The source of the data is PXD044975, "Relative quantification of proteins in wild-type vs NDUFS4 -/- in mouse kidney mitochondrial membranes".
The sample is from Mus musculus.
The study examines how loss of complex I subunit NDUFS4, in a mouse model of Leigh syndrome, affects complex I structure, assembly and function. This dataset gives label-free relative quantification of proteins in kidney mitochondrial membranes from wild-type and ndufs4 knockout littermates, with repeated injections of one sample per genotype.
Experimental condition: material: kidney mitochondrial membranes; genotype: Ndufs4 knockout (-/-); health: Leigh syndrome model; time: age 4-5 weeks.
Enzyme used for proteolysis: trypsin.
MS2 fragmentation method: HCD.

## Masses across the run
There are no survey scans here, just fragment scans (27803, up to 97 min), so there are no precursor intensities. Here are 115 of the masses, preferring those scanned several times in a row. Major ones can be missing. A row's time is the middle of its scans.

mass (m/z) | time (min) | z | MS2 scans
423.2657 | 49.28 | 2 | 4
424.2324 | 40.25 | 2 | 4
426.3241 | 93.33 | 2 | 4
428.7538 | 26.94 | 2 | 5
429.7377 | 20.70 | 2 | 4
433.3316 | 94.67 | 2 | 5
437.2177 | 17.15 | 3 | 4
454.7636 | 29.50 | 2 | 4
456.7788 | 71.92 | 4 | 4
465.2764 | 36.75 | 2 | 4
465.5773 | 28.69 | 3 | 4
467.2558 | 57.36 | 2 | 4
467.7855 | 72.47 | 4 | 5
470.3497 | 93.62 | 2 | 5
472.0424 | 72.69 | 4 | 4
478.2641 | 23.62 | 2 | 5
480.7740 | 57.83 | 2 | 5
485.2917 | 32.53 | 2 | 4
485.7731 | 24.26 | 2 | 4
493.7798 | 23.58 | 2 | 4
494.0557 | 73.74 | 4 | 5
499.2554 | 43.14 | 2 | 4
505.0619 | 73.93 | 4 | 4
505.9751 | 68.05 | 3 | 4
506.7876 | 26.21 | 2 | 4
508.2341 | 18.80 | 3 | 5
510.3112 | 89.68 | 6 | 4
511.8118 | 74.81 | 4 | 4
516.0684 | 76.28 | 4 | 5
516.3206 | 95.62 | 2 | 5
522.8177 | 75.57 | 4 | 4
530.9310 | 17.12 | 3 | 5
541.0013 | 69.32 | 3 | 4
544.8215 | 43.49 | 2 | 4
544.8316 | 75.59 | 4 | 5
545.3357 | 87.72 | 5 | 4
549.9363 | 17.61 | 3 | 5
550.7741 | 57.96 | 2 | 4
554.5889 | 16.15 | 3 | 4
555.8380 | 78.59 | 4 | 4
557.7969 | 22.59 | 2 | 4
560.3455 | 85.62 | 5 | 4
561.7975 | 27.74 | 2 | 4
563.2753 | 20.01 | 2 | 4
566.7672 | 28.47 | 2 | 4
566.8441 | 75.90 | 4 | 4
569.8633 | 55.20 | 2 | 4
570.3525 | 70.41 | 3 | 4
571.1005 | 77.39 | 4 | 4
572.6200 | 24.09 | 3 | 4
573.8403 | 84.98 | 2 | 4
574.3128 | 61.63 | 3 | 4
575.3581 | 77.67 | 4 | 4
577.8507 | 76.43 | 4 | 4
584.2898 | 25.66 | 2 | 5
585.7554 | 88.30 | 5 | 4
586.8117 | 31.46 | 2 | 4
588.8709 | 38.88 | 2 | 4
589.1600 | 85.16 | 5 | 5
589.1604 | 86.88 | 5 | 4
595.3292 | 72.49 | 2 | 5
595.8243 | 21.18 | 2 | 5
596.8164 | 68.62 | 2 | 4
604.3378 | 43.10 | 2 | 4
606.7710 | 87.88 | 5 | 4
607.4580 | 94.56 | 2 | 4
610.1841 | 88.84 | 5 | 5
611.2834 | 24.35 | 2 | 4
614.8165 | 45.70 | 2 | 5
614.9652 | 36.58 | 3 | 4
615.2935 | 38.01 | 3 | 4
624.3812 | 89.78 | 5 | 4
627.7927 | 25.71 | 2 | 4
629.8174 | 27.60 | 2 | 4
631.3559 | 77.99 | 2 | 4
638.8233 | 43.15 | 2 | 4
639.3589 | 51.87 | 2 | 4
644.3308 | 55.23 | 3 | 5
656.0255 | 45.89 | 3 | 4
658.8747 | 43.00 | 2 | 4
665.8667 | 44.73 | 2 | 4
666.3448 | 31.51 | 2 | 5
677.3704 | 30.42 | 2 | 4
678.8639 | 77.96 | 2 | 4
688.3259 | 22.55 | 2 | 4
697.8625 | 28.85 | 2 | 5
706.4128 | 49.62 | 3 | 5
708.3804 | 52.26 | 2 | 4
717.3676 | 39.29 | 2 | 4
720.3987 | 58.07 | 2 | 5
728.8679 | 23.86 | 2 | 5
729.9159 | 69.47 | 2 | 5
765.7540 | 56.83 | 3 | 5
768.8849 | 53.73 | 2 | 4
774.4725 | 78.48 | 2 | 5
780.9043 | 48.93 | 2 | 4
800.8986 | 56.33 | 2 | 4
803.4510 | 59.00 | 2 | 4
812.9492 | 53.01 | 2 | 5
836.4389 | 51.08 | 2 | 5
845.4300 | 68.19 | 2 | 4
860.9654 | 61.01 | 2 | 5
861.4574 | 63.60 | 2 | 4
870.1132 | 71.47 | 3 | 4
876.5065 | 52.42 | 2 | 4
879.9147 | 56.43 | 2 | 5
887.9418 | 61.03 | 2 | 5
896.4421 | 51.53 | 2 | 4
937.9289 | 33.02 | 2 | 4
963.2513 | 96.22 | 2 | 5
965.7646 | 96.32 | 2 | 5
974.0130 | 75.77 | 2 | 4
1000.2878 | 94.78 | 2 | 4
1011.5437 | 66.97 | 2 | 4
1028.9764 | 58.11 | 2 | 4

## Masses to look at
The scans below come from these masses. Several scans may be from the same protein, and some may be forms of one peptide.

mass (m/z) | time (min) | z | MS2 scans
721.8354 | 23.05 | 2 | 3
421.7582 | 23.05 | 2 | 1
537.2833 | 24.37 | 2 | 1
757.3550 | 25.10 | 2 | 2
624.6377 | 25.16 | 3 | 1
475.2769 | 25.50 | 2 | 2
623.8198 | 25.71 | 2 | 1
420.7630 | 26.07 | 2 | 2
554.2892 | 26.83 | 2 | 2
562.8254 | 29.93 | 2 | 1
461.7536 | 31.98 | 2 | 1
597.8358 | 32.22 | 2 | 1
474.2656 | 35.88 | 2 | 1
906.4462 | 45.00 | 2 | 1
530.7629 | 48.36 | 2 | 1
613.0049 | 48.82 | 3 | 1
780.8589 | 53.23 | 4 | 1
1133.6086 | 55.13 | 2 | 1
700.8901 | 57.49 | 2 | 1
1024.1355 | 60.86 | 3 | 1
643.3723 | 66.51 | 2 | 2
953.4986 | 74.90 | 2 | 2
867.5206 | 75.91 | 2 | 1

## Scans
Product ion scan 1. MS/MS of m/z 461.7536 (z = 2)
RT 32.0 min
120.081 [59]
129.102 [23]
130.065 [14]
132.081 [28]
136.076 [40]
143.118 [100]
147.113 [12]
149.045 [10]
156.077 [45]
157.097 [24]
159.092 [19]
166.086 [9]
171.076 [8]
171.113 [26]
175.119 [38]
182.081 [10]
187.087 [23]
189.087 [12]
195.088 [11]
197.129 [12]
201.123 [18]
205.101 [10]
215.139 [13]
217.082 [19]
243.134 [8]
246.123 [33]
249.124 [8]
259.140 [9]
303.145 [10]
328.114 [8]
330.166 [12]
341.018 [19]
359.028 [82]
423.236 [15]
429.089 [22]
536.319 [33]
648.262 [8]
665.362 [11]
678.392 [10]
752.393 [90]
Candidate: AVSELFTR
Chance of being right: 0.99
Protein: Hydroxymethylglutaryl-CoA lyase, mitochondrial (Hmgcl, P38060)
Peak annotations:
120.081 [59] [imm F]
129.102 [23] [n/a]
130.065 [14] [n/a]
132.081 [28] [n/a]
136.076 [40] [n/a]
143.118 [100] [a2]
147.113 [12] [n/a]
149.045 [10] [n/a]
156.077 [45] [n/a]
157.097 [24] [n/a]
159.092 [19] [n/a]
166.086 [9] [n/a]
171.076 [8] [n/a]
171.113 [26] [b2]
175.119 [38] [y1]
182.081 [10] [n/a]
187.087 [23] [n/a]
189.087 [12] [n/a]
195.088 [11] [n/a]
197.129 [12] [n/a]
201.123 [18] [n/a]
205.101 [10] [n/a]
215.139 [13] [n/a]
217.082 [19] [n/a]
243.134 [8] [n/a]
246.123 [33] [n/a]
249.124 [8] [n/a]
259.140 [9] [y2-NH3]
303.145 [10] [n/a]
328.114 [8] [n/a]
330.166 [12] [internal SEL]
341.018 [19] [n/a]
359.028 [82] [n/a]
423.236 [15] [y3]
429.089 [22] [n/a]
536.319 [33] [y4]
648.262 [8] [n/a]
665.362 [11] [y5]
678.392 [10] [n/a]
752.393 [90] [y6]

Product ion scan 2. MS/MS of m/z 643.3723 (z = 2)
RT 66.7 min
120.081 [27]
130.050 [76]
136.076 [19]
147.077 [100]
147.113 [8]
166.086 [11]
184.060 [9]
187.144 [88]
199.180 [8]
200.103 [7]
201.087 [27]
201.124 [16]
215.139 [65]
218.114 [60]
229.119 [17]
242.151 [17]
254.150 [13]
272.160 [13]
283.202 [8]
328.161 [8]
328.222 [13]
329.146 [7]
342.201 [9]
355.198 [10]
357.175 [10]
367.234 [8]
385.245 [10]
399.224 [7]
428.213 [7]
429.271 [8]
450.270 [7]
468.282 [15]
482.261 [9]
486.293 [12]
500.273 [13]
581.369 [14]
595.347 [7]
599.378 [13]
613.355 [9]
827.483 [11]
Candidate: TLLTGLLDLQAQ
Chance of being right: 0.99
Protein: 4-aminobutyrate aminotransferase, mitochondrial (Abat, P61922)
Peak annotations:
120.081 [27] [n/a]
130.050 [76] [y1-NH3]
136.076 [19] [n/a]
147.077 [100] [y1]
147.113 [8] [n/a]
166.086 [11] [n/a]
184.060 [9] [n/a]
187.144 [88] [a2]
199.180 [8] [n/a]
200.103 [7] [y2-H2O]
201.087 [27] [y2-NH3]
201.124 [16] [internal LD-CO]
215.139 [65] [b2]
218.114 [60] [y2]
229.119 [17] [internal LD]
242.151 [17] [internal LQ]
254.150 [13] [internal LTG-H2O]
272.160 [13] [internal LTG]
283.202 [8] [n/a]
328.161 [8] [y3-H2O]
328.222 [13] [b3]
329.146 [7] [y3-NH3]
342.201 [9] [internal LLD]
355.198 [10] [n/a]
357.175 [10] [internal DLQ]
367.234 [8] [n/a]
385.245 [10] [internal LLTG]
399.224 [7] [internal GLLD]
428.213 [7] [internal DLQA]
429.271 [8] [b4]
450.270 [7] [n/a]
468.282 [15] [b5-H2O]
482.261 [9] [n/a]
486.293 [12] [b5]
500.273 [13] [n/a]
581.369 [14] [b6-H2O]
595.347 [7] [n/a]
599.378 [13] [b6]
613.355 [9] [n/a]
827.483 [11] [b8]

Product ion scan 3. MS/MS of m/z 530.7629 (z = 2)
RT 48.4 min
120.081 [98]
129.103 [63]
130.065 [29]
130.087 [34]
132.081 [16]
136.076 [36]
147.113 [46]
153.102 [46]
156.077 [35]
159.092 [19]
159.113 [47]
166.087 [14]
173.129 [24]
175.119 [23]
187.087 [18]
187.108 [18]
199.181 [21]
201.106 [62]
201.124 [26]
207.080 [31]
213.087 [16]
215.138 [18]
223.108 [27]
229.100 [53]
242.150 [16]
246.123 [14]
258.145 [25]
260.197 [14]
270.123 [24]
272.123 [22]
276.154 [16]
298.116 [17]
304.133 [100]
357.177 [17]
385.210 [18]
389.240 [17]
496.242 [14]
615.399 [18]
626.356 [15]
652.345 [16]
Candidate: IQDVGLMPMG
Chance of being right: 0.99
Protein: Large ribosomal subunit protein bL12m (Mrpl12, Q9DB15)
Peak annotations:
120.081 [98] [n/a]
129.103 [63] [n/a]
130.065 [29] [n/a]
130.087 [34] [n/a]
132.081 [16] [n/a]
136.076 [36] [n/a]
147.113 [46] [n/a]
153.102 [46] [n/a]
156.077 [35] [n/a]
159.092 [19] [n/a]
159.113 [47] [n/a]
166.087 [14] [n/a]
173.129 [24] [n/a]
175.119 [23] [n/a]
187.087 [18] [n/a]
187.108 [18] [n/a]
199.181 [21] [n/a]
201.106 [62] [n/a]
201.124 [26] [n/a]
207.080 [31] [y2]
213.087 [16] [n/a]
215.138 [18] [n/a]
223.108 [27] [n/a]
229.100 [53] [n/a]
242.150 [16] [b2]
246.123 [14] [n/a]
258.145 [25] [n/a]
260.197 [14] [n/a]
270.123 [24] [n/a]
272.123 [22] [n/a]
276.154 [16] [n/a]
298.116 [17] [n/a]
304.133 [100] [y3]
357.177 [17] [b3]
385.210 [18] [n/a]
389.240 [17] [n/a]
496.242 [14] [b5-NH3]
615.399 [18] [n/a]
626.356 [15] [b6]
652.345 [16] [n/a]

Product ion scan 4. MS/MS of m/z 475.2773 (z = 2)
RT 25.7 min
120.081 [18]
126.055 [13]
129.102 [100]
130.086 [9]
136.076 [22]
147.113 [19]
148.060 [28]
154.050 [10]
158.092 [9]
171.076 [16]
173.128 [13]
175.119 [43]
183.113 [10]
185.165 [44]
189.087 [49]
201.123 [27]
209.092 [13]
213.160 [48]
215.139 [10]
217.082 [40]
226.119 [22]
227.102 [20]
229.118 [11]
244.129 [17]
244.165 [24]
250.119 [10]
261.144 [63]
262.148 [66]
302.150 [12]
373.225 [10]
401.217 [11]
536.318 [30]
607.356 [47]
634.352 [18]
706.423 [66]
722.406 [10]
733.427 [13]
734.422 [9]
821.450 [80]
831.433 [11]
Candidate: KDIASLFR
Chance of being right: 0.70
Lower-ranked matches: anything else (prob. 0.30)
Protein: Phosphoinositide 3-kinase regulatory subunit 4 (Pik3r4, Q8VD65), if the peptide is right
Peak annotations:
120.081 [18] [imm F]
126.055 [13] [n/a]
129.102 [100] [n/a]
130.086 [9] [n/a]
136.076 [22] [n/a]
147.113 [19] [n/a]
148.060 [28] [n/a]
154.050 [10] [n/a]
158.092 [9] [y1-NH3]
171.076 [16] [n/a]
173.128 [13] [n/a]
175.119 [43] [y1]
183.113 [10] [n/a]
185.165 [44] [n/a]
189.087 [49] [n/a]
201.123 [27] [n/a]
209.092 [13] [n/a]
213.160 [48] [n/a]
215.139 [10] [n/a]
217.082 [40] [n/a]
226.119 [22] [b2-H2O]
227.102 [20] [b2-NH3]
229.118 [11] [n/a]
244.129 [17] [b2]
244.165 [24] [n/a]
250.119 [10] [n/a]
261.144 [63] [n/a]
262.148 [66] [n/a]
302.150 [12] [n/a]
373.225 [10] [n/a]
401.217 [11] [n/a]
536.318 [30] [n/a]
607.356 [47] [n/a]
634.352 [18] [n/a]
706.423 [66] [y6]
722.406 [10] [n/a]
733.427 [13] [n/a]
734.422 [9] [n/a]
821.450 [80] [y7]
831.433 [11] [n/a]

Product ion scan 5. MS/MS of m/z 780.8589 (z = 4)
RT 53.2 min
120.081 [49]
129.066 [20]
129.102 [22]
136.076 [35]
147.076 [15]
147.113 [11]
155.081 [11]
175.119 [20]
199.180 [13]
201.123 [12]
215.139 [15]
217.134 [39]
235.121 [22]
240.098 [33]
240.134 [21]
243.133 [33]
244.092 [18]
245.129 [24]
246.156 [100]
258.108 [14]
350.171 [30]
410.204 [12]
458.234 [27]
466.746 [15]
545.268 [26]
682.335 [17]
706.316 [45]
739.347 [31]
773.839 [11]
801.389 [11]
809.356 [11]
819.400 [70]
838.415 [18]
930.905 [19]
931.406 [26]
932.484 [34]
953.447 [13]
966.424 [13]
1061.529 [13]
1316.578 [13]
Candidate: HPGGEEVLLEQAGADATESFEDVGHSPDAR
Chance of being right: 0.99
Protein: Cytochrome b5 type B (Cyb5b, Q9CQX2)
Peak annotations:
120.081 [49] [imm F]
129.066 [20] [internal AG]
129.102 [22] [n/a]
136.076 [35] [n/a]
147.076 [15] [n/a]
147.113 [11] [n/a]
155.081 [11] [internal PG]
175.119 [20] [y1]
199.180 [13] [n/a]
201.123 [12] [n/a]
215.139 [15] [internal LE-CO]
217.134 [39] [n/a]
235.121 [22] [b2]
240.098 [33] [internal EQ-H2O]
240.134 [21] [n/a]
243.133 [33] [internal LE]
244.092 [18] [internal GGE]
245.129 [24] [n/a]
246.156 [100] [y2]
258.108 [14] [internal EQ]
350.171 [30] [n/a]
410.204 [12] [b8^2+]
458.234 [27] [y4]
466.746 [15] [b9^2+]
545.268 [26] [y5]
682.335 [17] [y6]
706.316 [45] [b7]
739.347 [31] [y7]
773.839 [11] [y14^2+]
801.389 [11] [b8-H2O]
809.356 [11] [y15^2+]
819.400 [70] [b8]
838.415 [18] [y8]
930.905 [19] [y18^2+]
931.406 [26] [y18^2+ iso1]
932.484 [34] [b9]
953.447 [13] [y9]
966.424 [13] [y19^2+]
1061.529 [13] [b10]
1316.578 [13] [y12]

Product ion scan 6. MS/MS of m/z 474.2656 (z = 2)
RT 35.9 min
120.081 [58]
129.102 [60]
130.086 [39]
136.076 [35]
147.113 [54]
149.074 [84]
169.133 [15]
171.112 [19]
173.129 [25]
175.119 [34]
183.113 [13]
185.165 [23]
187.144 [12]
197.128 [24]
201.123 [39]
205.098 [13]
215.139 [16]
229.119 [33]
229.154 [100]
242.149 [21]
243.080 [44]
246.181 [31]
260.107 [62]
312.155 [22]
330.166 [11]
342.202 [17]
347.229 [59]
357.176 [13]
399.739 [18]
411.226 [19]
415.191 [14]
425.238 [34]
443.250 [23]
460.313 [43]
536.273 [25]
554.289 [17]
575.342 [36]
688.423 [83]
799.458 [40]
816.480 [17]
Candidate: MQLDITVK
Chance of being right: 0.99
Protein: NADH dehydrogenase [ubiquinone] 1 alpha subcomplex subunit 6 (Ndufa6, Q9CQZ5)
Peak annotations:
120.081 [58] [n/a]
129.102 [60] [y1-H2O]
130.086 [39] [y1-NH3]
136.076 [35] [n/a]
147.113 [54] [y1]
149.074 [84] [n/a]
169.133 [15] [n/a]
171.112 [19] [n/a]
173.129 [25] [internal TV-CO]
175.119 [34] [n/a]
183.113 [13] [internal TV-H2O]
185.165 [23] [n/a]
187.144 [12] [internal IT-CO]
197.128 [24] [internal IT-H2O]
201.123 [39] [internal TV]
205.098 [13] [n/a]
215.139 [16] [internal IT]
229.119 [33] [internal LD]
229.154 [100] [y2-NH3]
242.149 [21] [internal QL]
243.080 [44] [b2-NH3]
246.181 [31] [y2]
260.107 [62] [b2]
312.155 [22] [internal DIT-H2O]
330.166 [11] [internal DIT]
342.202 [17] [internal LDI]
347.229 [59] [y3]
357.176 [13] [internal QLD]
399.739 [18] [y7-H2O^2+]
411.226 [19] [n/a]
415.191 [14] [n/a]
425.238 [34] [n/a]
443.250 [23] [internal LDIT]
460.313 [43] [y4]
536.273 [25] [n/a]
554.289 [17] [n/a]
575.342 [36] [y5]
688.423 [83] [y6]
799.458 [40] [y7-NH3]
816.480 [17] [y7]

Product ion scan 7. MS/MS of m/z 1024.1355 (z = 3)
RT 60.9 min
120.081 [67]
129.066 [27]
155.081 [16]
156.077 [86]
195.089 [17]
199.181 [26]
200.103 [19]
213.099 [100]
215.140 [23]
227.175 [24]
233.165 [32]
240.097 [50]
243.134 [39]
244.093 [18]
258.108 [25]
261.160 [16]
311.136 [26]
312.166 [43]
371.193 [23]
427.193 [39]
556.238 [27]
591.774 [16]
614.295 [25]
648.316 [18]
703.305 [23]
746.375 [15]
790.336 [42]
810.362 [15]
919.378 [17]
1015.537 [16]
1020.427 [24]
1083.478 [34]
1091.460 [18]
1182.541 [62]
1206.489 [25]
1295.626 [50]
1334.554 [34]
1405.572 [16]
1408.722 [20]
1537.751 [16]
Candidate: FLSEHPGGEEVLLEQAGADATESFEDVGH
Chance of being right: 0.99
Protein: Cytochrome b5 type B (Cyb5b, Q9CQX2)
Peak annotations:
120.081 [67] [imm F]
129.066 [27] [internal AG]
155.081 [16] [internal PG]
156.077 [86] [y1]
195.089 [17] [y2-H2O]
199.181 [26] [internal LL-CO]
200.103 [19] [internal QA]
213.099 [100] [y2]
215.140 [23] [internal LE-CO]
227.175 [24] [internal LL]
233.165 [32] [a2]
240.097 [50] [internal EQ-H2O]
243.134 [39] [internal LE]
244.093 [18] [internal GGE]
258.108 [25] [internal EQ]
261.160 [16] [b2]
311.136 [26] [n/a]
312.166 [43] [y3]
371.193 [23] [internal LEQ]
427.193 [39] [y4]
556.238 [27] [y5]
591.774 [16] [b11^2+]
614.295 [25] [b5]
648.316 [18] [b12^2+]
703.305 [23] [y6]
746.375 [15] [n/a]
790.336 [42] [y7]
810.362 [15] [n/a]
919.378 [17] [y8]
1015.537 [16] [n/a]
1020.427 [24] [y9]
1083.478 [34] [b10]
1091.460 [18] [y10]
1182.541 [62] [b11]
1206.489 [25] [y11]
1295.626 [50] [b12]
1334.554 [34] [y13]
1405.572 [16] [n/a]
1408.722 [20] [b13]
1537.751 [16] [b14]

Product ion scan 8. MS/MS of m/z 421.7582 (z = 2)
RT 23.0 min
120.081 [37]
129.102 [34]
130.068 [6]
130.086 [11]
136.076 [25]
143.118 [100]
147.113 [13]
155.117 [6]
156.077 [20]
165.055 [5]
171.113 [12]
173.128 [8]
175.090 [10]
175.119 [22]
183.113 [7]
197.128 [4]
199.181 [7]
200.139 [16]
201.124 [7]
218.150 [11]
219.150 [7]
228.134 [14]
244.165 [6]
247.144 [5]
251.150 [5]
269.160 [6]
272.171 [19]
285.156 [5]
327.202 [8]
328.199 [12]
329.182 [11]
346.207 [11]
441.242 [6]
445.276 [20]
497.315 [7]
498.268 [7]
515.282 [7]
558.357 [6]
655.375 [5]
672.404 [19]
Candidate: GINLVQAK
Chance of being right: 0.99
Protein: Large ribosomal subunit protein bL12m (Mrpl12, Q9DB15)
Peak annotations:
120.081 [37] [n/a]
129.102 [34] [y1-H2O]
130.068 [6] [n/a]
130.086 [11] [y1-NH3]
136.076 [25] [n/a]
143.118 [100] [a2]
147.113 [13] [y1]
155.117 [6] [n/a]
156.077 [20] [n/a]
165.055 [5] [n/a]
171.113 [12] [b2]
173.128 [8] [n/a]
175.090 [10] [n/a]
175.119 [22] [n/a]
183.113 [7] [n/a]
197.128 [4] [n/a]
199.181 [7] [n/a]
200.139 [16] [y2-H2O]
201.124 [7] [y2-NH3]
218.150 [11] [y2]
219.150 [7] [n/a]
228.134 [14] [internal IN]
244.165 [6] [n/a]
247.144 [5] [n/a]
251.150 [5] [n/a]
269.160 [6] [n/a]
272.171 [19] [n/a]
285.156 [5] [b3]
327.202 [8] [internal NLV]
328.199 [12] [y3-H2O]
329.182 [11] [y3-NH3]
346.207 [11] [y3]
441.242 [6] [n/a]
445.276 [20] [y4]
497.315 [7] [n/a]
498.268 [7] [n/a]
515.282 [7] [n/a]
558.357 [6] [y5]
655.375 [5] [y6-NH3]
672.404 [19] [y6]

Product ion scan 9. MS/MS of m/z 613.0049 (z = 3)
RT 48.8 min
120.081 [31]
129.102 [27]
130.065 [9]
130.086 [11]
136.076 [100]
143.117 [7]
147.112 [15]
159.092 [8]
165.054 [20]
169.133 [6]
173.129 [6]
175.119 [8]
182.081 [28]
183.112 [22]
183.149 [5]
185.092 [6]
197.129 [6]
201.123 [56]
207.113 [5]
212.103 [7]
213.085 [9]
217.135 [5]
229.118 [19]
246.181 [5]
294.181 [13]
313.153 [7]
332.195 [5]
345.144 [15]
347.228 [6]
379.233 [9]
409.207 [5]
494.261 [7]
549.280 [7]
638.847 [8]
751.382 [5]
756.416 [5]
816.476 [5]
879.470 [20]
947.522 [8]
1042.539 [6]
Relative to scan 6, this peptide measures about 889.48 Da heavier. Shared peaks include scan 6's y1, y2, y3 and y7.
Candidate: EVPNTVHLMQLDITVK
Chance of being right: 0.90
Protein: NADH dehydrogenase [ubiquinone] 1 alpha subcomplex subunit 6 (Ndufa6, Q9CQZ5)
Peak annotations:
120.081 [31] [n/a]
129.102 [27] [y1-H2O]
130.065 [9] [n/a]
130.086 [11] [y1-NH3]
136.076 [100] [n/a]
143.117 [7] [n/a]
147.112 [15] [y1]
159.092 [8] [n/a]
165.054 [20] [n/a]
169.133 [6] [n/a]
173.129 [6] [n/a]
175.119 [8] [n/a]
182.081 [28] [n/a]
183.112 [22] [n/a]
183.149 [5] [n/a]
185.092 [6] [n/a]
197.129 [6] [n/a]
201.123 [56] [a2]
207.113 [5] [n/a]
212.103 [7] [n/a]
213.085 [9] [n/a]
217.135 [5] [n/a]
229.118 [19] [b2]
246.181 [5] [y2]
294.181 [13] [n/a]
313.153 [7] [n/a]
332.195 [5] [n/a]
345.144 [15] [n/a]
347.228 [6] [y3]
379.233 [9] [n/a]
409.207 [5] [n/a]
494.261 [7] [n/a]
549.280 [7] [internal PNTVH]
638.847 [8] [n/a]
751.382 [5] [n/a]
756.416 [5] [y13^2+]
816.476 [5] [y7]
879.470 [20] [n/a]
947.522 [8] [y8]
1042.539 [6] [n/a]

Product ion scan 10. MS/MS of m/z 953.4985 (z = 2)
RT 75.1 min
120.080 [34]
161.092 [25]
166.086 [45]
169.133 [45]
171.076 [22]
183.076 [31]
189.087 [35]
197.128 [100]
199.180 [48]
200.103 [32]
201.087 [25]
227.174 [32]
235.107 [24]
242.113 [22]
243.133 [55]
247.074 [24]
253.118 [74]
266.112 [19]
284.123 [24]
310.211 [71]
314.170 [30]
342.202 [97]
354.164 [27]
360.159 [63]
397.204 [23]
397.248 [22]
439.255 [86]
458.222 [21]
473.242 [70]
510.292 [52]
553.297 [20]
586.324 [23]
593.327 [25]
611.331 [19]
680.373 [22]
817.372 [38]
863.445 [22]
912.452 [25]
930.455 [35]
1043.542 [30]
Candidate: LIDMLSEAGLPVIEATSF
Chance of being right: 0.99
Protein: Hydroxymethylglutaryl-CoA lyase, mitochondrial (Hmgcl, P38060)
Peak annotations:
120.080 [34] [imm F]
161.092 [25] [n/a]
166.086 [45] [y1]
169.133 [45] [n/a]
171.076 [22] [n/a]
183.076 [31] [n/a]
189.087 [35] [n/a]
197.128 [100] [n/a]
199.180 [48] [a2]
200.103 [32] [n/a]
201.087 [25] [n/a]
227.174 [32] [b2]
235.107 [24] [y2-H2O]
242.113 [22] [n/a]
243.133 [55] [n/a]
247.074 [24] [n/a]
253.118 [74] [y2]
266.112 [19] [n/a]
284.123 [24] [n/a]
310.211 [71] [internal LPV]
314.170 [30] [internal IEA]
342.202 [97] [b3]
354.164 [27] [y3]
360.159 [63] [internal IDM]
397.204 [23] [n/a]
397.248 [22] [n/a]
439.255 [86] [internal PVIE]
458.222 [21] [n/a]
473.242 [70] [b4]
510.292 [52] [internal PVIEA]
553.297 [20] [n/a]
586.324 [23] [b5]
593.327 [25] [n/a]
611.331 [19] [n/a]
680.373 [22] [n/a]
817.372 [38] [n/a]
863.445 [22] [y8]
912.452 [25] [b9-H2O]
930.455 [35] [b9]
1043.542 [30] [b10]

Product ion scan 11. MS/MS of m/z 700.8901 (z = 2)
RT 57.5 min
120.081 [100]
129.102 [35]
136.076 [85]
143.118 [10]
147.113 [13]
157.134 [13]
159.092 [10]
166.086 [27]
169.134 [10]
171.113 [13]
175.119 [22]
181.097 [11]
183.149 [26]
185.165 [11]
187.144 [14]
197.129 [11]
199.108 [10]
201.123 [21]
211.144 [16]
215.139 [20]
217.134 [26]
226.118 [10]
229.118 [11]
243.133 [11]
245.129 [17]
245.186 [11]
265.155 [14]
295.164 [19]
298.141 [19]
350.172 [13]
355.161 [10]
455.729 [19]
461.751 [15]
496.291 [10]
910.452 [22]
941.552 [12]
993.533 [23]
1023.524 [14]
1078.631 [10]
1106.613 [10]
Candidate: REPIPSLEAIYL
Chance of being right: 0.55
Lower-ranked matches: anything else (prob. 0.45)
Protein: Syntaxin-binding protein 2 (Stxbp2, Q64324), if the peptide is right
Peak annotations:
120.081 [100] [n/a]
129.102 [35] [n/a]
136.076 [85] [imm Y]
143.118 [10] [n/a]
147.113 [13] [n/a]
157.134 [13] [n/a]
159.092 [10] [n/a]
166.086 [27] [n/a]
169.134 [10] [n/a]
171.113 [13] [n/a]
175.119 [22] [n/a]
181.097 [11] [n/a]
183.149 [26] [n/a]
185.165 [11] [n/a]
187.144 [14] [n/a]
197.129 [11] [n/a]
199.108 [10] [n/a]
201.123 [21] [n/a]
211.144 [16] [n/a]
215.139 [20] [n/a]
217.134 [26] [n/a]
226.118 [10] [n/a]
229.118 [11] [n/a]
243.133 [11] [n/a]
245.129 [17] [n/a]
245.186 [11] [n/a]
265.155 [14] [n/a]
295.164 [19] [y2]
298.141 [19] [n/a]
350.172 [13] [n/a]
355.161 [10] [n/a]
455.729 [19] [n/a]
461.751 [15] [b8^2+]
496.291 [10] [b4]
910.452 [22] [n/a]
941.552 [12] [n/a]
993.533 [23] [b9]
1023.524 [14] [n/a]
1078.631 [10] [n/a]
1106.613 [10] [b10]

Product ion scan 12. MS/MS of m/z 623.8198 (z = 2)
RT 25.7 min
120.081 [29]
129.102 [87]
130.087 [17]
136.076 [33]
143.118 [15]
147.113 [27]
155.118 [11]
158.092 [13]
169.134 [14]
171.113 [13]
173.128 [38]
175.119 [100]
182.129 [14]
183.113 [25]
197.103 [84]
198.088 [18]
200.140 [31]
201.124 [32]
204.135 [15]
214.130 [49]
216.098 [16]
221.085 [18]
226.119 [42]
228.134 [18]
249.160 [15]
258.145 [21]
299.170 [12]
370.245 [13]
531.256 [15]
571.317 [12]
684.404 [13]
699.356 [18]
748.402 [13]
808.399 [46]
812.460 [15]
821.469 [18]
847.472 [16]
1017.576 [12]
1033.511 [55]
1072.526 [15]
Candidate: GRPQPYPFER
Chance of being right: 0.80
Lower-ranked matches: anything else (prob. 0.20)
Protein: Mitochondrial coenzyme A transporter SLC25A42 (Slc25a42, Q8R0Y8), if the peptide is right
Peak annotations:
120.081 [29] [imm F]
129.102 [87] [n/a]
130.087 [17] [n/a]
136.076 [33] [imm Y]
143.118 [15] [n/a]
147.113 [27] [n/a]
155.118 [11] [n/a]
158.092 [13] [y1-NH3]
169.134 [14] [n/a]
171.113 [13] [n/a]
173.128 [38] [n/a]
175.119 [100] [y1]
182.129 [14] [n/a]
183.113 [25] [n/a]
197.103 [84] [b2-NH3]
198.088 [18] [n/a]
200.140 [31] [n/a]
201.124 [32] [n/a]
204.135 [15] [n/a]
214.130 [49] [b2]
216.098 [16] [n/a]
221.085 [18] [n/a]
226.119 [42] [internal PQ]
228.134 [18] [n/a]
249.160 [15] [n/a]
258.145 [21] [n/a]
299.170 [12] [n/a]
370.245 [13] [n/a]
531.256 [15] [y4-NH3]
571.317 [12] [n/a]
684.404 [13] [n/a]
699.356 [18] [b6]
748.402 [13] [n/a]
808.399 [46] [y6]
812.460 [15] [n/a]
821.469 [18] [n/a]
847.472 [16] [n/a]
1017.576 [12] [n/a]
1033.511 [55] [y8]
1072.526 [15] [b9]

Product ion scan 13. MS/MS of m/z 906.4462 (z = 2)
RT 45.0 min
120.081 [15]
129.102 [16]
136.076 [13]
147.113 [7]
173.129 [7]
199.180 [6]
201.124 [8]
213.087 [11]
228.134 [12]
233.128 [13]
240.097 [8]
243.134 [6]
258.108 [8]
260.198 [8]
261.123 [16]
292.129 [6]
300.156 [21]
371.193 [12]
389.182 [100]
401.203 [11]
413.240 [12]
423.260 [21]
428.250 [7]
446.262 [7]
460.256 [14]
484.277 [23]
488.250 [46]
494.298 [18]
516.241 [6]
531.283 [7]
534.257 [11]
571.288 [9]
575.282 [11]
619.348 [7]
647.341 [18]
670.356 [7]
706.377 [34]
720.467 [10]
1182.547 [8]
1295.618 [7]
Candidate: FLSEHPGGEEVLLEQAG
Chance of being right: 0.60
Lower-ranked matches: anything else (prob. 0.40)
Protein: Cytochrome b5 type B (Cyb5b, Q9CQX2), if the peptide is right
Peak annotations:
120.081 [15] [imm F]
129.102 [16] [n/a]
136.076 [13] [n/a]
147.113 [7] [n/a]
173.129 [7] [n/a]
199.180 [6] [n/a]
201.124 [8] [n/a]
213.087 [11] [n/a]
228.134 [12] [n/a]
233.128 [13] [n/a]
240.097 [8] [n/a]
243.134 [6] [n/a]
258.108 [8] [y3-NH3]
260.198 [8] [n/a]
261.123 [16] [n/a]
292.129 [6] [n/a]
300.156 [21] [n/a]
371.193 [12] [n/a]
389.182 [100] [n/a]
401.203 [11] [n/a]
413.240 [12] [n/a]
423.260 [21] [n/a]
428.250 [7] [n/a]
446.262 [7] [n/a]
460.256 [14] [n/a]
484.277 [23] [n/a]
488.250 [46] [n/a]
494.298 [18] [n/a]
516.241 [6] [n/a]
531.283 [7] [n/a]
534.257 [11] [n/a]
571.288 [9] [n/a]
575.282 [11] [n/a]
619.348 [7] [n/a]
647.341 [18] [n/a]
670.356 [7] [n/a]
706.377 [34] [n/a]
720.467 [10] [n/a]
1182.547 [8] [b11]
1295.618 [7] [b12]

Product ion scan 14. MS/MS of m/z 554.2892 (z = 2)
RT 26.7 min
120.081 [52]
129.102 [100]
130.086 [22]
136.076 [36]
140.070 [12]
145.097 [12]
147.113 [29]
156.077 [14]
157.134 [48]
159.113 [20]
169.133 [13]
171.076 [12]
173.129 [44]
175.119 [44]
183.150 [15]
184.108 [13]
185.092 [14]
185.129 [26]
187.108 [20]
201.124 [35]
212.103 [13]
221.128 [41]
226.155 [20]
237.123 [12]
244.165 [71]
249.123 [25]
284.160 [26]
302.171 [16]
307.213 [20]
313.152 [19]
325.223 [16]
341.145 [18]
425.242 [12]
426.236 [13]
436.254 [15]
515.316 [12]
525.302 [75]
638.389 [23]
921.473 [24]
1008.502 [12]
Candidate: VSTSSMGTLPK
Chance of being right: 0.99
Protein: Hydroxymethylglutaryl-CoA lyase, mitochondrial (Hmgcl, P38060)
Peak annotations:
120.081 [52] [n/a]
129.102 [100] [y1-H2O]
130.086 [22] [y1-NH3]
136.076 [36] [n/a]
140.070 [12] [n/a]
145.097 [12] [n/a]
147.113 [29] [y1]
156.077 [14] [n/a]
157.134 [48] [n/a]
159.113 [20] [a2]
169.133 [13] [n/a]
171.076 [12] [n/a]
173.129 [44] [n/a]
175.119 [44] [n/a]
183.150 [15] [n/a]
184.108 [13] [n/a]
185.092 [14] [n/a]
185.129 [26] [n/a]
187.108 [20] [b2]
201.124 [35] [n/a]
212.103 [13] [n/a]
221.128 [41] [n/a]
226.155 [20] [y2-H2O]
237.123 [12] [n/a]
244.165 [71] [y2]
249.123 [25] [n/a]
284.160 [26] [n/a]
302.171 [16] [n/a]
307.213 [20] [n/a]
313.152 [19] [n/a]
325.223 [16] [n/a]
341.145 [18] [n/a]
425.242 [12] [n/a]
426.236 [13] [n/a]
436.254 [15] [n/a]
515.316 [12] [y5]
525.302 [75] [n/a]
638.389 [23] [n/a]
921.473 [24] [y9]
1008.502 [12] [y10]

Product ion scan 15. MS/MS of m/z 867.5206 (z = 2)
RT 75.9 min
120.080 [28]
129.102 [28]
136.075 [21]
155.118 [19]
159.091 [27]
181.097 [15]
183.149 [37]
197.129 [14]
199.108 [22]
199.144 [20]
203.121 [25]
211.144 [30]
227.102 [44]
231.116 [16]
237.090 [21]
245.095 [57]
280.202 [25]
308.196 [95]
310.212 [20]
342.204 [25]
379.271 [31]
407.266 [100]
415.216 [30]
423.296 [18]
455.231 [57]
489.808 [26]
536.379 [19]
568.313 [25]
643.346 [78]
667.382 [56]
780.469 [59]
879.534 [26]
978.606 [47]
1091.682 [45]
Candidate: VVLPM[+15.9949]PILVLPPIVMS
Chance of being right: 0.85
Lower-ranked matches: anything else (prob. 0.15)
Protein: Sideroflexin-5 (Sfxn5, Q925N0)
Peak annotations:
120.080 [28] [n/a]
129.102 [28] [n/a]
136.075 [21] [n/a]
155.118 [19] [n/a]
159.091 [27] [n/a]
181.097 [15] [n/a]
183.149 [37] [n/a]
197.129 [14] [n/a]
199.108 [22] [n/a]
199.144 [20] [b2]
203.121 [25] [n/a]
211.144 [30] [n/a]
227.102 [44] [n/a]
231.116 [16] [n/a]
237.090 [21] [y2]
245.095 [57] [n/a]
280.202 [25] [n/a]
308.196 [95] [n/a]
310.212 [20] [n/a]
342.204 [25] [n/a]
379.271 [31] [n/a]
407.266 [100] [n/a]
415.216 [30] [n/a]
423.296 [18] [n/a]
455.231 [57] [n/a]
489.808 [26] [n/a]
536.379 [19] [n/a]
568.313 [25] [n/a]
643.346 [78] [y6]
667.382 [56] [n/a]
780.469 [59] [n/a]
879.534 [26] [b8]
978.606 [47] [b9]
1091.682 [45] [b10]

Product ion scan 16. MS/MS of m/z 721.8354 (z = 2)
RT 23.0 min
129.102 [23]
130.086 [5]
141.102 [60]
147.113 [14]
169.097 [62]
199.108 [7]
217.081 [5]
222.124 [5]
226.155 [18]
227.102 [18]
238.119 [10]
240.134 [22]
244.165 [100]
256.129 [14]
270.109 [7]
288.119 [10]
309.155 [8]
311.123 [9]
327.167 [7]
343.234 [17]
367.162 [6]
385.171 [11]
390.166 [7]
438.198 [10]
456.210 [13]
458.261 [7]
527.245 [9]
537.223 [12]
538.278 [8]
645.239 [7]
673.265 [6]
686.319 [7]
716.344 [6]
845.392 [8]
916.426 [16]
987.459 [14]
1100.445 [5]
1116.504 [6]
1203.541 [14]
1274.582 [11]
Candidate: APASEAAEEEDVPK
Chance of being right: 0.99
Protein: Large ribosomal subunit protein bL12m (Mrpl12, Q9DB15)
Peak annotations:
129.102 [23] [y1-H2O]
130.086 [5] [y1-NH3]
141.102 [60] [a2]
147.113 [14] [y1]
169.097 [62] [b2]
199.108 [7] [n/a]
217.081 [5] [internal SE]
222.124 [5] [b3-H2O]
226.155 [18] [y2-H2O]
227.102 [18] [n/a]
238.119 [10] [internal PAS-H2O]
240.134 [22] [b3]
244.165 [100] [y2]
256.129 [14] [internal PAS]
270.109 [7] [internal ASE-H2O]
288.119 [10] [internal ASE]
309.155 [8] [b4-H2O]
311.123 [9] [n/a]
327.167 [7] [b4]
343.234 [17] [y3]
367.162 [6] [n/a]
385.171 [11] [internal PASE]
390.166 [7] [n/a]
438.198 [10] [b5-H2O]
456.210 [13] [b5]
458.261 [7] [y4]
527.245 [9] [b6]
537.223 [12] [n/a]
538.278 [8] [n/a]
645.239 [7] [n/a]
673.265 [6] [n/a]
686.319 [7] [y13^2+]
716.344 [6] [y6]
845.392 [8] [y7]
916.426 [16] [y8]
987.459 [14] [y9]
1100.445 [5] [b11]
1116.504 [6] [y10]
1203.541 [14] [y11]
1274.582 [11] [y12]

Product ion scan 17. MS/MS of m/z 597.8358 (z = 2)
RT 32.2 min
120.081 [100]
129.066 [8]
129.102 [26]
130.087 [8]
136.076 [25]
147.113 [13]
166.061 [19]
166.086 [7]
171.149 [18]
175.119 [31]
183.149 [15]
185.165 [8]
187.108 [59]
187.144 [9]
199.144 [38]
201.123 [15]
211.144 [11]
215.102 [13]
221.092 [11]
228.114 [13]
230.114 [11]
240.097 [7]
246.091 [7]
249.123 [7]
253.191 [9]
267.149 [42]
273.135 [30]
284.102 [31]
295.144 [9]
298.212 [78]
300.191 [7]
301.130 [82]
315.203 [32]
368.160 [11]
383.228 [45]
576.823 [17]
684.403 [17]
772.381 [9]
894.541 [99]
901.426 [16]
Candidate: YHPLPVALER
Chance of being right: 0.60
Lower-ranked matches: anything else (prob. 0.40)
Protein: Ornithine aminotransferase, mitochondrial (Oat, P29758), if the peptide is right
Peak annotations:
120.081 [100] [n/a]
129.066 [8] [n/a]
129.102 [26] [n/a]
130.087 [8] [n/a]
136.076 [25] [imm Y]
147.113 [13] [n/a]
166.061 [19] [n/a]
166.086 [7] [n/a]
171.149 [18] [n/a]
175.119 [31] [y1]
183.149 [15] [n/a]
185.165 [8] [n/a]
187.108 [59] [n/a]
187.144 [9] [n/a]
199.144 [38] [n/a]
201.123 [15] [n/a]
211.144 [11] [n/a]
215.102 [13] [n/a]
221.092 [11] [n/a]
228.114 [13] [n/a]
230.114 [11] [n/a]
240.097 [7] [n/a]
246.091 [7] [n/a]
249.123 [7] [n/a]
253.191 [9] [n/a]
267.149 [42] [n/a]
273.135 [30] [a2]
284.102 [31] [n/a]
295.144 [9] [n/a]
298.212 [78] [n/a]
300.191 [7] [n/a]
301.130 [82] [b2]
315.203 [32] [n/a]
368.160 [11] [n/a]
383.228 [45] [n/a]
576.823 [17] [n/a]
684.403 [17] [y6]
772.381 [9] [n/a]
894.541 [99] [y8]
901.426 [16] [n/a]

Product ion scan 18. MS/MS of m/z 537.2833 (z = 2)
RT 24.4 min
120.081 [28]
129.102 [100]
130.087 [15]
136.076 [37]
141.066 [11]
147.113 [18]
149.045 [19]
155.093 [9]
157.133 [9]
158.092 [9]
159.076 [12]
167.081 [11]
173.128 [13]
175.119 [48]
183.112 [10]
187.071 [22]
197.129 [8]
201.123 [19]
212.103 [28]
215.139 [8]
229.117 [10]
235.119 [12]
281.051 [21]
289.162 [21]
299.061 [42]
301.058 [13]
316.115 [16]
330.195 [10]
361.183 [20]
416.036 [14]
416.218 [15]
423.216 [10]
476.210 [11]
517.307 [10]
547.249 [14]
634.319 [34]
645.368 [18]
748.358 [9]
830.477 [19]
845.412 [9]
Candidate: ADEIQTGLAR
Chance of being right: 0.99
Protein: Ornithine aminotransferase, mitochondrial (Oat, P29758)
Peak annotations:
120.081 [28] [n/a]
129.102 [100] [n/a]
130.087 [15] [n/a]
136.076 [37] [n/a]
141.066 [11] [n/a]
147.113 [18] [n/a]
149.045 [19] [n/a]
155.093 [9] [n/a]
157.133 [9] [n/a]
158.092 [9] [y1-NH3]
159.076 [12] [a2]
167.081 [11] [n/a]
173.128 [13] [n/a]
175.119 [48] [y1]
183.112 [10] [n/a]
187.071 [22] [b2]
197.129 [8] [n/a]
201.123 [19] [n/a]
212.103 [28] [n/a]
215.139 [8] [n/a]
229.117 [10] [n/a]
235.119 [12] [n/a]
281.051 [21] [n/a]
289.162 [21] [n/a]
299.061 [42] [n/a]
301.058 [13] [n/a]
316.115 [16] [b3]
330.195 [10] [n/a]
361.183 [20] [n/a]
416.036 [14] [n/a]
416.218 [15] [n/a]
423.216 [10] [n/a]
476.210 [11] [n/a]
517.307 [10] [y5]
547.249 [14] [n/a]
634.319 [34] [n/a]
645.368 [18] [y6]
748.358 [9] [n/a]
830.477 [19] [n/a]
845.412 [9] [n/a]

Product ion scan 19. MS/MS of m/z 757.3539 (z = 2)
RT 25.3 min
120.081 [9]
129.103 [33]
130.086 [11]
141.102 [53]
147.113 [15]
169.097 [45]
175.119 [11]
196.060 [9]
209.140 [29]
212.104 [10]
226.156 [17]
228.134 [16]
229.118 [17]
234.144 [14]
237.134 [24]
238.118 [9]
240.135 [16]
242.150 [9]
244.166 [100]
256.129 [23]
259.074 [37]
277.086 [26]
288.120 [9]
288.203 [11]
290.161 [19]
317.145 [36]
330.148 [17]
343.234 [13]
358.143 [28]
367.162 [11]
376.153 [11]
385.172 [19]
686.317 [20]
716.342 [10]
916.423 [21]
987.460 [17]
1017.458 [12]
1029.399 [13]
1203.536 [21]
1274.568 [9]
Against scan 16, the neutral mass is about 71.04 Da heavier. The peaks in common include scan 16's y2, y3, y6, y8, y9, y11, y12 and y13^2+. Shifted by that mass: that scan's b2 to 240.135 (b3 here).
Candidate: AAPASEAAEEEDVPK
Chance of being right: 0.99
Protein: Large ribosomal subunit protein bL12m (Mrpl12, Q9DB15)
Peak annotations:
120.081 [9] [n/a]
129.103 [33] [y1-H2O]
130.086 [11] [y1-NH3]
141.102 [53] [n/a]
147.113 [15] [y1]
169.097 [45] [n/a]
175.119 [11] [n/a]
196.060 [9] [n/a]
209.140 [29] [n/a]
212.104 [10] [n/a]
226.156 [17] [y2-H2O]
228.134 [16] [n/a]
229.118 [17] [n/a]
234.144 [14] [n/a]
237.134 [24] [n/a]
238.118 [9] [internal PAS-H2O]
240.135 [16] [b3]
242.150 [9] [n/a]
244.166 [100] [y2]
256.129 [23] [internal PAS]
259.074 [37] [n/a]
277.086 [26] [n/a]
288.120 [9] [internal ASE]
288.203 [11] [n/a]
290.161 [19] [n/a]
317.145 [36] [n/a]
330.148 [17] [n/a]
343.234 [13] [y3]
358.143 [28] [n/a]
367.162 [11] [n/a]
376.153 [11] [n/a]
385.172 [19] [internal PASE]
686.317 [20] [y13^2+]
716.342 [10] [y6]
916.423 [21] [y8]
987.460 [17] [y9]
1017.458 [12] [n/a]
1029.399 [13] [n/a]
1203.536 [21] [y11]
1274.568 [9] [y12]

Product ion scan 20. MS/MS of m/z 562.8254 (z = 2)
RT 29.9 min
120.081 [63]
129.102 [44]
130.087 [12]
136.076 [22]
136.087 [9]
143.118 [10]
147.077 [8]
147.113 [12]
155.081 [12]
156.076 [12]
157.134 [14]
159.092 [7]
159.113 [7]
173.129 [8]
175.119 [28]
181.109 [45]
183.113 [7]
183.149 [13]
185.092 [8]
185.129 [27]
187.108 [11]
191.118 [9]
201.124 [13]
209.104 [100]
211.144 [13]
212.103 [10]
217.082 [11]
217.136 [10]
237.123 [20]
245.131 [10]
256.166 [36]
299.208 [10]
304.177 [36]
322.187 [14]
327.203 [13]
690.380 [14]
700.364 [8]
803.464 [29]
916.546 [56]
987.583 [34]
Candidate: HALLETALTR
Chance of being right: 0.99
Protein: Sideroflexin-5 (Sfxn5, Q925N0)
Peak annotations:
120.081 [63] [n/a]
129.102 [44] [n/a]
130.087 [12] [n/a]
136.076 [22] [n/a]
136.087 [9] [n/a]
143.118 [10] [n/a]
147.077 [8] [n/a]
147.113 [12] [n/a]
155.081 [12] [n/a]
156.076 [12] [n/a]
157.134 [14] [internal AL-CO]
159.092 [7] [n/a]
159.113 [7] [n/a]
173.129 [8] [n/a]
175.119 [28] [y1]
181.109 [45] [a2]
183.113 [7] [n/a]
183.149 [13] [n/a]
185.092 [8] [n/a]
185.129 [27] [internal AL]
187.108 [11] [n/a]
191.118 [9] [n/a]
201.124 [13] [n/a]
209.104 [100] [b2]
211.144 [13] [n/a]
212.103 [10] [n/a]
217.082 [11] [n/a]
217.136 [10] [n/a]
237.123 [20] [n/a]
245.131 [10] [n/a]
256.166 [36] [n/a]
299.208 [10] [n/a]
304.177 [36] [b3-H2O]
322.187 [14] [b3]
327.203 [13] [n/a]
690.380 [14] [y6]
700.364 [8] [n/a]
803.464 [29] [y7]
916.546 [56] [y8]
987.583 [34] [y9]

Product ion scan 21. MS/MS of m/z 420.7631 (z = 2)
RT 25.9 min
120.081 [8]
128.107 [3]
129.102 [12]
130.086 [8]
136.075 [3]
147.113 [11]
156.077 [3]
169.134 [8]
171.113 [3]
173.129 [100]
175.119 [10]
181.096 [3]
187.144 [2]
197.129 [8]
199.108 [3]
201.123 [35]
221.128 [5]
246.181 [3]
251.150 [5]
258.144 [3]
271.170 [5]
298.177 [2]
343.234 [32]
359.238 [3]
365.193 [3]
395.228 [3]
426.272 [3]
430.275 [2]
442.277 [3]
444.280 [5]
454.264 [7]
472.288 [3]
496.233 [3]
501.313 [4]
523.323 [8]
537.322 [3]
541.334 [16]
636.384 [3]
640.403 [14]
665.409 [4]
Candidate: SIVPTPVK
Chance of being right: 0.99
Protein: Hydroxymethylglutaryl-CoA lyase, mitochondrial (Hmgcl, P38060)
Peak annotations:
120.081 [8] [n/a]
128.107 [3] [n/a]
129.102 [12] [y1-H2O]
130.086 [8] [y1-NH3]
136.075 [3] [n/a]
147.113 [11] [y1]
156.077 [3] [n/a]
169.134 [8] [internal VP-CO]
171.113 [3] [internal PT-CO]
173.129 [100] [a2]
175.119 [10] [n/a]
181.096 [3] [internal PT-H2O]
187.144 [2] [n/a]
197.129 [8] [internal VP]
199.108 [3] [internal PT]
201.123 [35] [b2]
221.128 [5] [n/a]
246.181 [3] [y2]
251.150 [5] [n/a]
258.144 [3] [n/a]
271.170 [5] [y5^2+]
298.177 [2] [internal VPT]
343.234 [32] [y3]
359.238 [3] [n/a]
365.193 [3] [n/a]
395.228 [3] [internal VPTP]
426.272 [3] [y4-H2O]
430.275 [2] [n/a]
442.277 [3] [n/a]
444.280 [5] [y4]
454.264 [7] [n/a]
472.288 [3] [n/a]
496.233 [3] [n/a]
501.313 [4] [n/a]
523.323 [8] [y5-H2O]
537.322 [3] [n/a]
541.334 [16] [y5]
636.384 [3] [n/a]
640.403 [14] [y6]
665.409 [4] [n/a]

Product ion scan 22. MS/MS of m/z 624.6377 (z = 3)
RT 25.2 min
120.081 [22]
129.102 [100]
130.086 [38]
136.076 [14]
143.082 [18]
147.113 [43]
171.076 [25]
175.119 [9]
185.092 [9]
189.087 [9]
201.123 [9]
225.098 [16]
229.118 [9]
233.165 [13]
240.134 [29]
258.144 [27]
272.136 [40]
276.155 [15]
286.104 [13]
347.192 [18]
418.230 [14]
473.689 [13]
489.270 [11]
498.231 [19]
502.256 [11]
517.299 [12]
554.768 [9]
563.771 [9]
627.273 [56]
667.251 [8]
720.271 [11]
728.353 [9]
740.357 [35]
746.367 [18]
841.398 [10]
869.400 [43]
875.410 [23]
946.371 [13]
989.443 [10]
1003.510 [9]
Candidate: AADKEEPASGSAATPAAAEK
Chance of being right: 0.90
Protein: Myristoylated alanine-rich C-kinase substrate (Marcks, P26645)
Peak annotations:
120.081 [22] [n/a]
129.102 [100] [y1-H2O]
130.086 [38] [y1-NH3]
136.076 [14] [n/a]
143.082 [18] [b2]
147.113 [43] [y1]
171.076 [25] [n/a]
175.119 [9] [n/a]
185.092 [9] [b4-NH3^2+]
189.087 [9] [n/a]
201.123 [9] [n/a]
225.098 [16] [n/a]
229.118 [9] [n/a]
233.165 [13] [n/a]
240.134 [29] [internal PAA]
258.144 [27] [y2-H2O]
272.136 [40] [n/a]
276.155 [15] [y2]
286.104 [13] [n/a]
347.192 [18] [y3]
418.230 [14] [y4]
473.689 [13] [n/a]
489.270 [11] [y5]
498.231 [19] [n/a]
502.256 [11] [n/a]
517.299 [12] [n/a]
554.768 [9] [n/a]
563.771 [9] [n/a]
627.273 [56] [n/a]
667.251 [8] [n/a]
720.271 [11] [n/a]
728.353 [9] [n/a]
740.357 [35] [n/a]
746.367 [18] [n/a]
841.398 [10] [n/a]
869.400 [43] [n/a]
875.410 [23] [n/a]
946.371 [13] [n/a]
989.443 [10] [n/a]
1003.510 [9] [n/a]

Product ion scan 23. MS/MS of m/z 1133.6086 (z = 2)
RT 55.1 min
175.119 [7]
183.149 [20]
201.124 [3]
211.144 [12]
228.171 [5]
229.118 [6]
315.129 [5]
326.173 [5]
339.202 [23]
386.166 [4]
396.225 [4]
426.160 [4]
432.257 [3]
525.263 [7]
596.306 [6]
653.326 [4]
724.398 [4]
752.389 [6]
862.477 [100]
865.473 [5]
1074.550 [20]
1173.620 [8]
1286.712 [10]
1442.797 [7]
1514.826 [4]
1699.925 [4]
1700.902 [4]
Candidate: VEPIQGEAGVIVPDPGYLTGVR
Chance of being right: 0.90
Protein: Ornithine aminotransferase, mitochondrial (Oat, P29758)
Peak annotations:
175.119 [7] [y1]
183.149 [20] [internal PI-CO]
201.124 [3] [a2]
211.144 [12] [internal PI]
228.171 [5] [n/a]
229.118 [6] [b2]
315.129 [5] [internal QGE]
326.173 [5] [b3]
339.202 [23] [internal PIQ]
386.166 [4] [internal QGEA]
396.225 [4] [internal PIQG]
426.160 [4] [n/a]
432.257 [3] [y4]
525.263 [7] [internal PIQGE]
596.306 [6] [internal PIQGEA]
653.326 [4] [n/a]
724.398 [4] [n/a]
752.389 [6] [n/a]
862.477 [100] [y8]
865.473 [5] [n/a]
1074.550 [20] [y10]
1173.620 [8] [y11]
1286.712 [10] [y12]
1442.797 [7] [y14]
1514.826 [4] [n/a]
1699.925 [4] [n/a]
1700.902 [4] [n/a]

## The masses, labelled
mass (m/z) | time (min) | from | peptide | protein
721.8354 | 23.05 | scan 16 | APASEAAEEEDVPK | Mrpl12
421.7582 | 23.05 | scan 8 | GINLVQAK | Mrpl12
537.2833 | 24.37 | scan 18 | ADEIQTGLAR | Oat
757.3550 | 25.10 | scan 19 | AAPASEAAEEEDVPK | Mrpl12
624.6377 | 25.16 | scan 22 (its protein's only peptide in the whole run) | AADKEEPASGSAATPAAAEK | Marcks (rests on one peptide)
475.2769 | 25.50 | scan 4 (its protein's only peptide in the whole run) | KDIASLFR (uncertain) | Pik3r4, if the peptide is right (rests on one peptide)
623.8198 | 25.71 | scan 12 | GRPQPYPFER (uncertain) | Slc25a42, if the peptide is right
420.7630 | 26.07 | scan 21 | SIVPTPVK | Hmgcl
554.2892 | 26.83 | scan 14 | VSTSSMGTLPK | Hmgcl
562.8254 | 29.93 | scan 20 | HALLETALTR | Sfxn5
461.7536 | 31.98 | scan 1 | AVSELFTR | Hmgcl
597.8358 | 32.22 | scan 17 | YHPLPVALER (uncertain) | Oat, if the peptide is right
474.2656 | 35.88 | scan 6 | MQLDITVK | Ndufa6
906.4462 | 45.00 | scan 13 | FLSEHPGGEEVLLEQAG (uncertain) | Cyb5b, if the peptide is right
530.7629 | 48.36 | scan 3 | IQDVGLMPMG | Mrpl12
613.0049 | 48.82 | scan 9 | EVPNTVHLMQLDITVK | Ndufa6
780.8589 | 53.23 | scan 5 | HPGGEEVLLEQAGADATESFEDVGHSPDAR | Cyb5b
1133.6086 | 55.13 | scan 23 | VEPIQGEAGVIVPDPGYLTGVR | Oat
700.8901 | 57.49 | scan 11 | REPIPSLEAIYL (uncertain) | Stxbp2, if the peptide is right
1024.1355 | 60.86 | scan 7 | FLSEHPGGEEVLLEQAGADATESFEDVGH | Cyb5b
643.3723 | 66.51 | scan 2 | TLLTGLLDLQAQ | Abat
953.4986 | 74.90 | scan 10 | LIDMLSEAGLPVIEATSF | Hmgcl
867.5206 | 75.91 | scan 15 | VVLPM[+15.9949]PILVLPPIVMS | Sfxn5

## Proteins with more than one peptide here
- Scans 1, 10, 14 and 21: 4 peptides of Hydroxymethylglutaryl-CoA lyase, mitochondrial (Hmgcl, P38060). These scans cover residues 21-31, 49-56, 59-76 and 129-136 of its 325 residues.
- Scans 3, 8, 16 and 19: 4 peptides of Large ribosomal subunit protein bL12m (Mrpl12, Q9DB15). These scans cover residues 93-102, 112-126 and 158-165 of its 201 residues.
- Scans 5 and 7: 2 peptides of Cytochrome b5 type B (Cyb5b, Q9CQX2). These scans cover residues 51-84 of its 146 residues. Scan 13 may belong here too.
- Scans 6 and 9: 2 peptides of NADH dehydrogenase [ubiquinone] 1 alpha subcomplex subunit 6 (Ndufa6, Q9CQZ5). These scans cover residues 45-60 of its 131 residues.
- Scans 15 and 20: 2 peptides of Sideroflexin-5 (Sfxn5, Q925N0). These scans cover residues 249-274 of its 342 residues.
- Scans 18 and 23: 2 peptides of Ornithine aminotransferase, mitochondrial (Oat, P29758). These scans cover residues 229-250 and 262-271 of its 439 residues. Scan 17 may belong here too.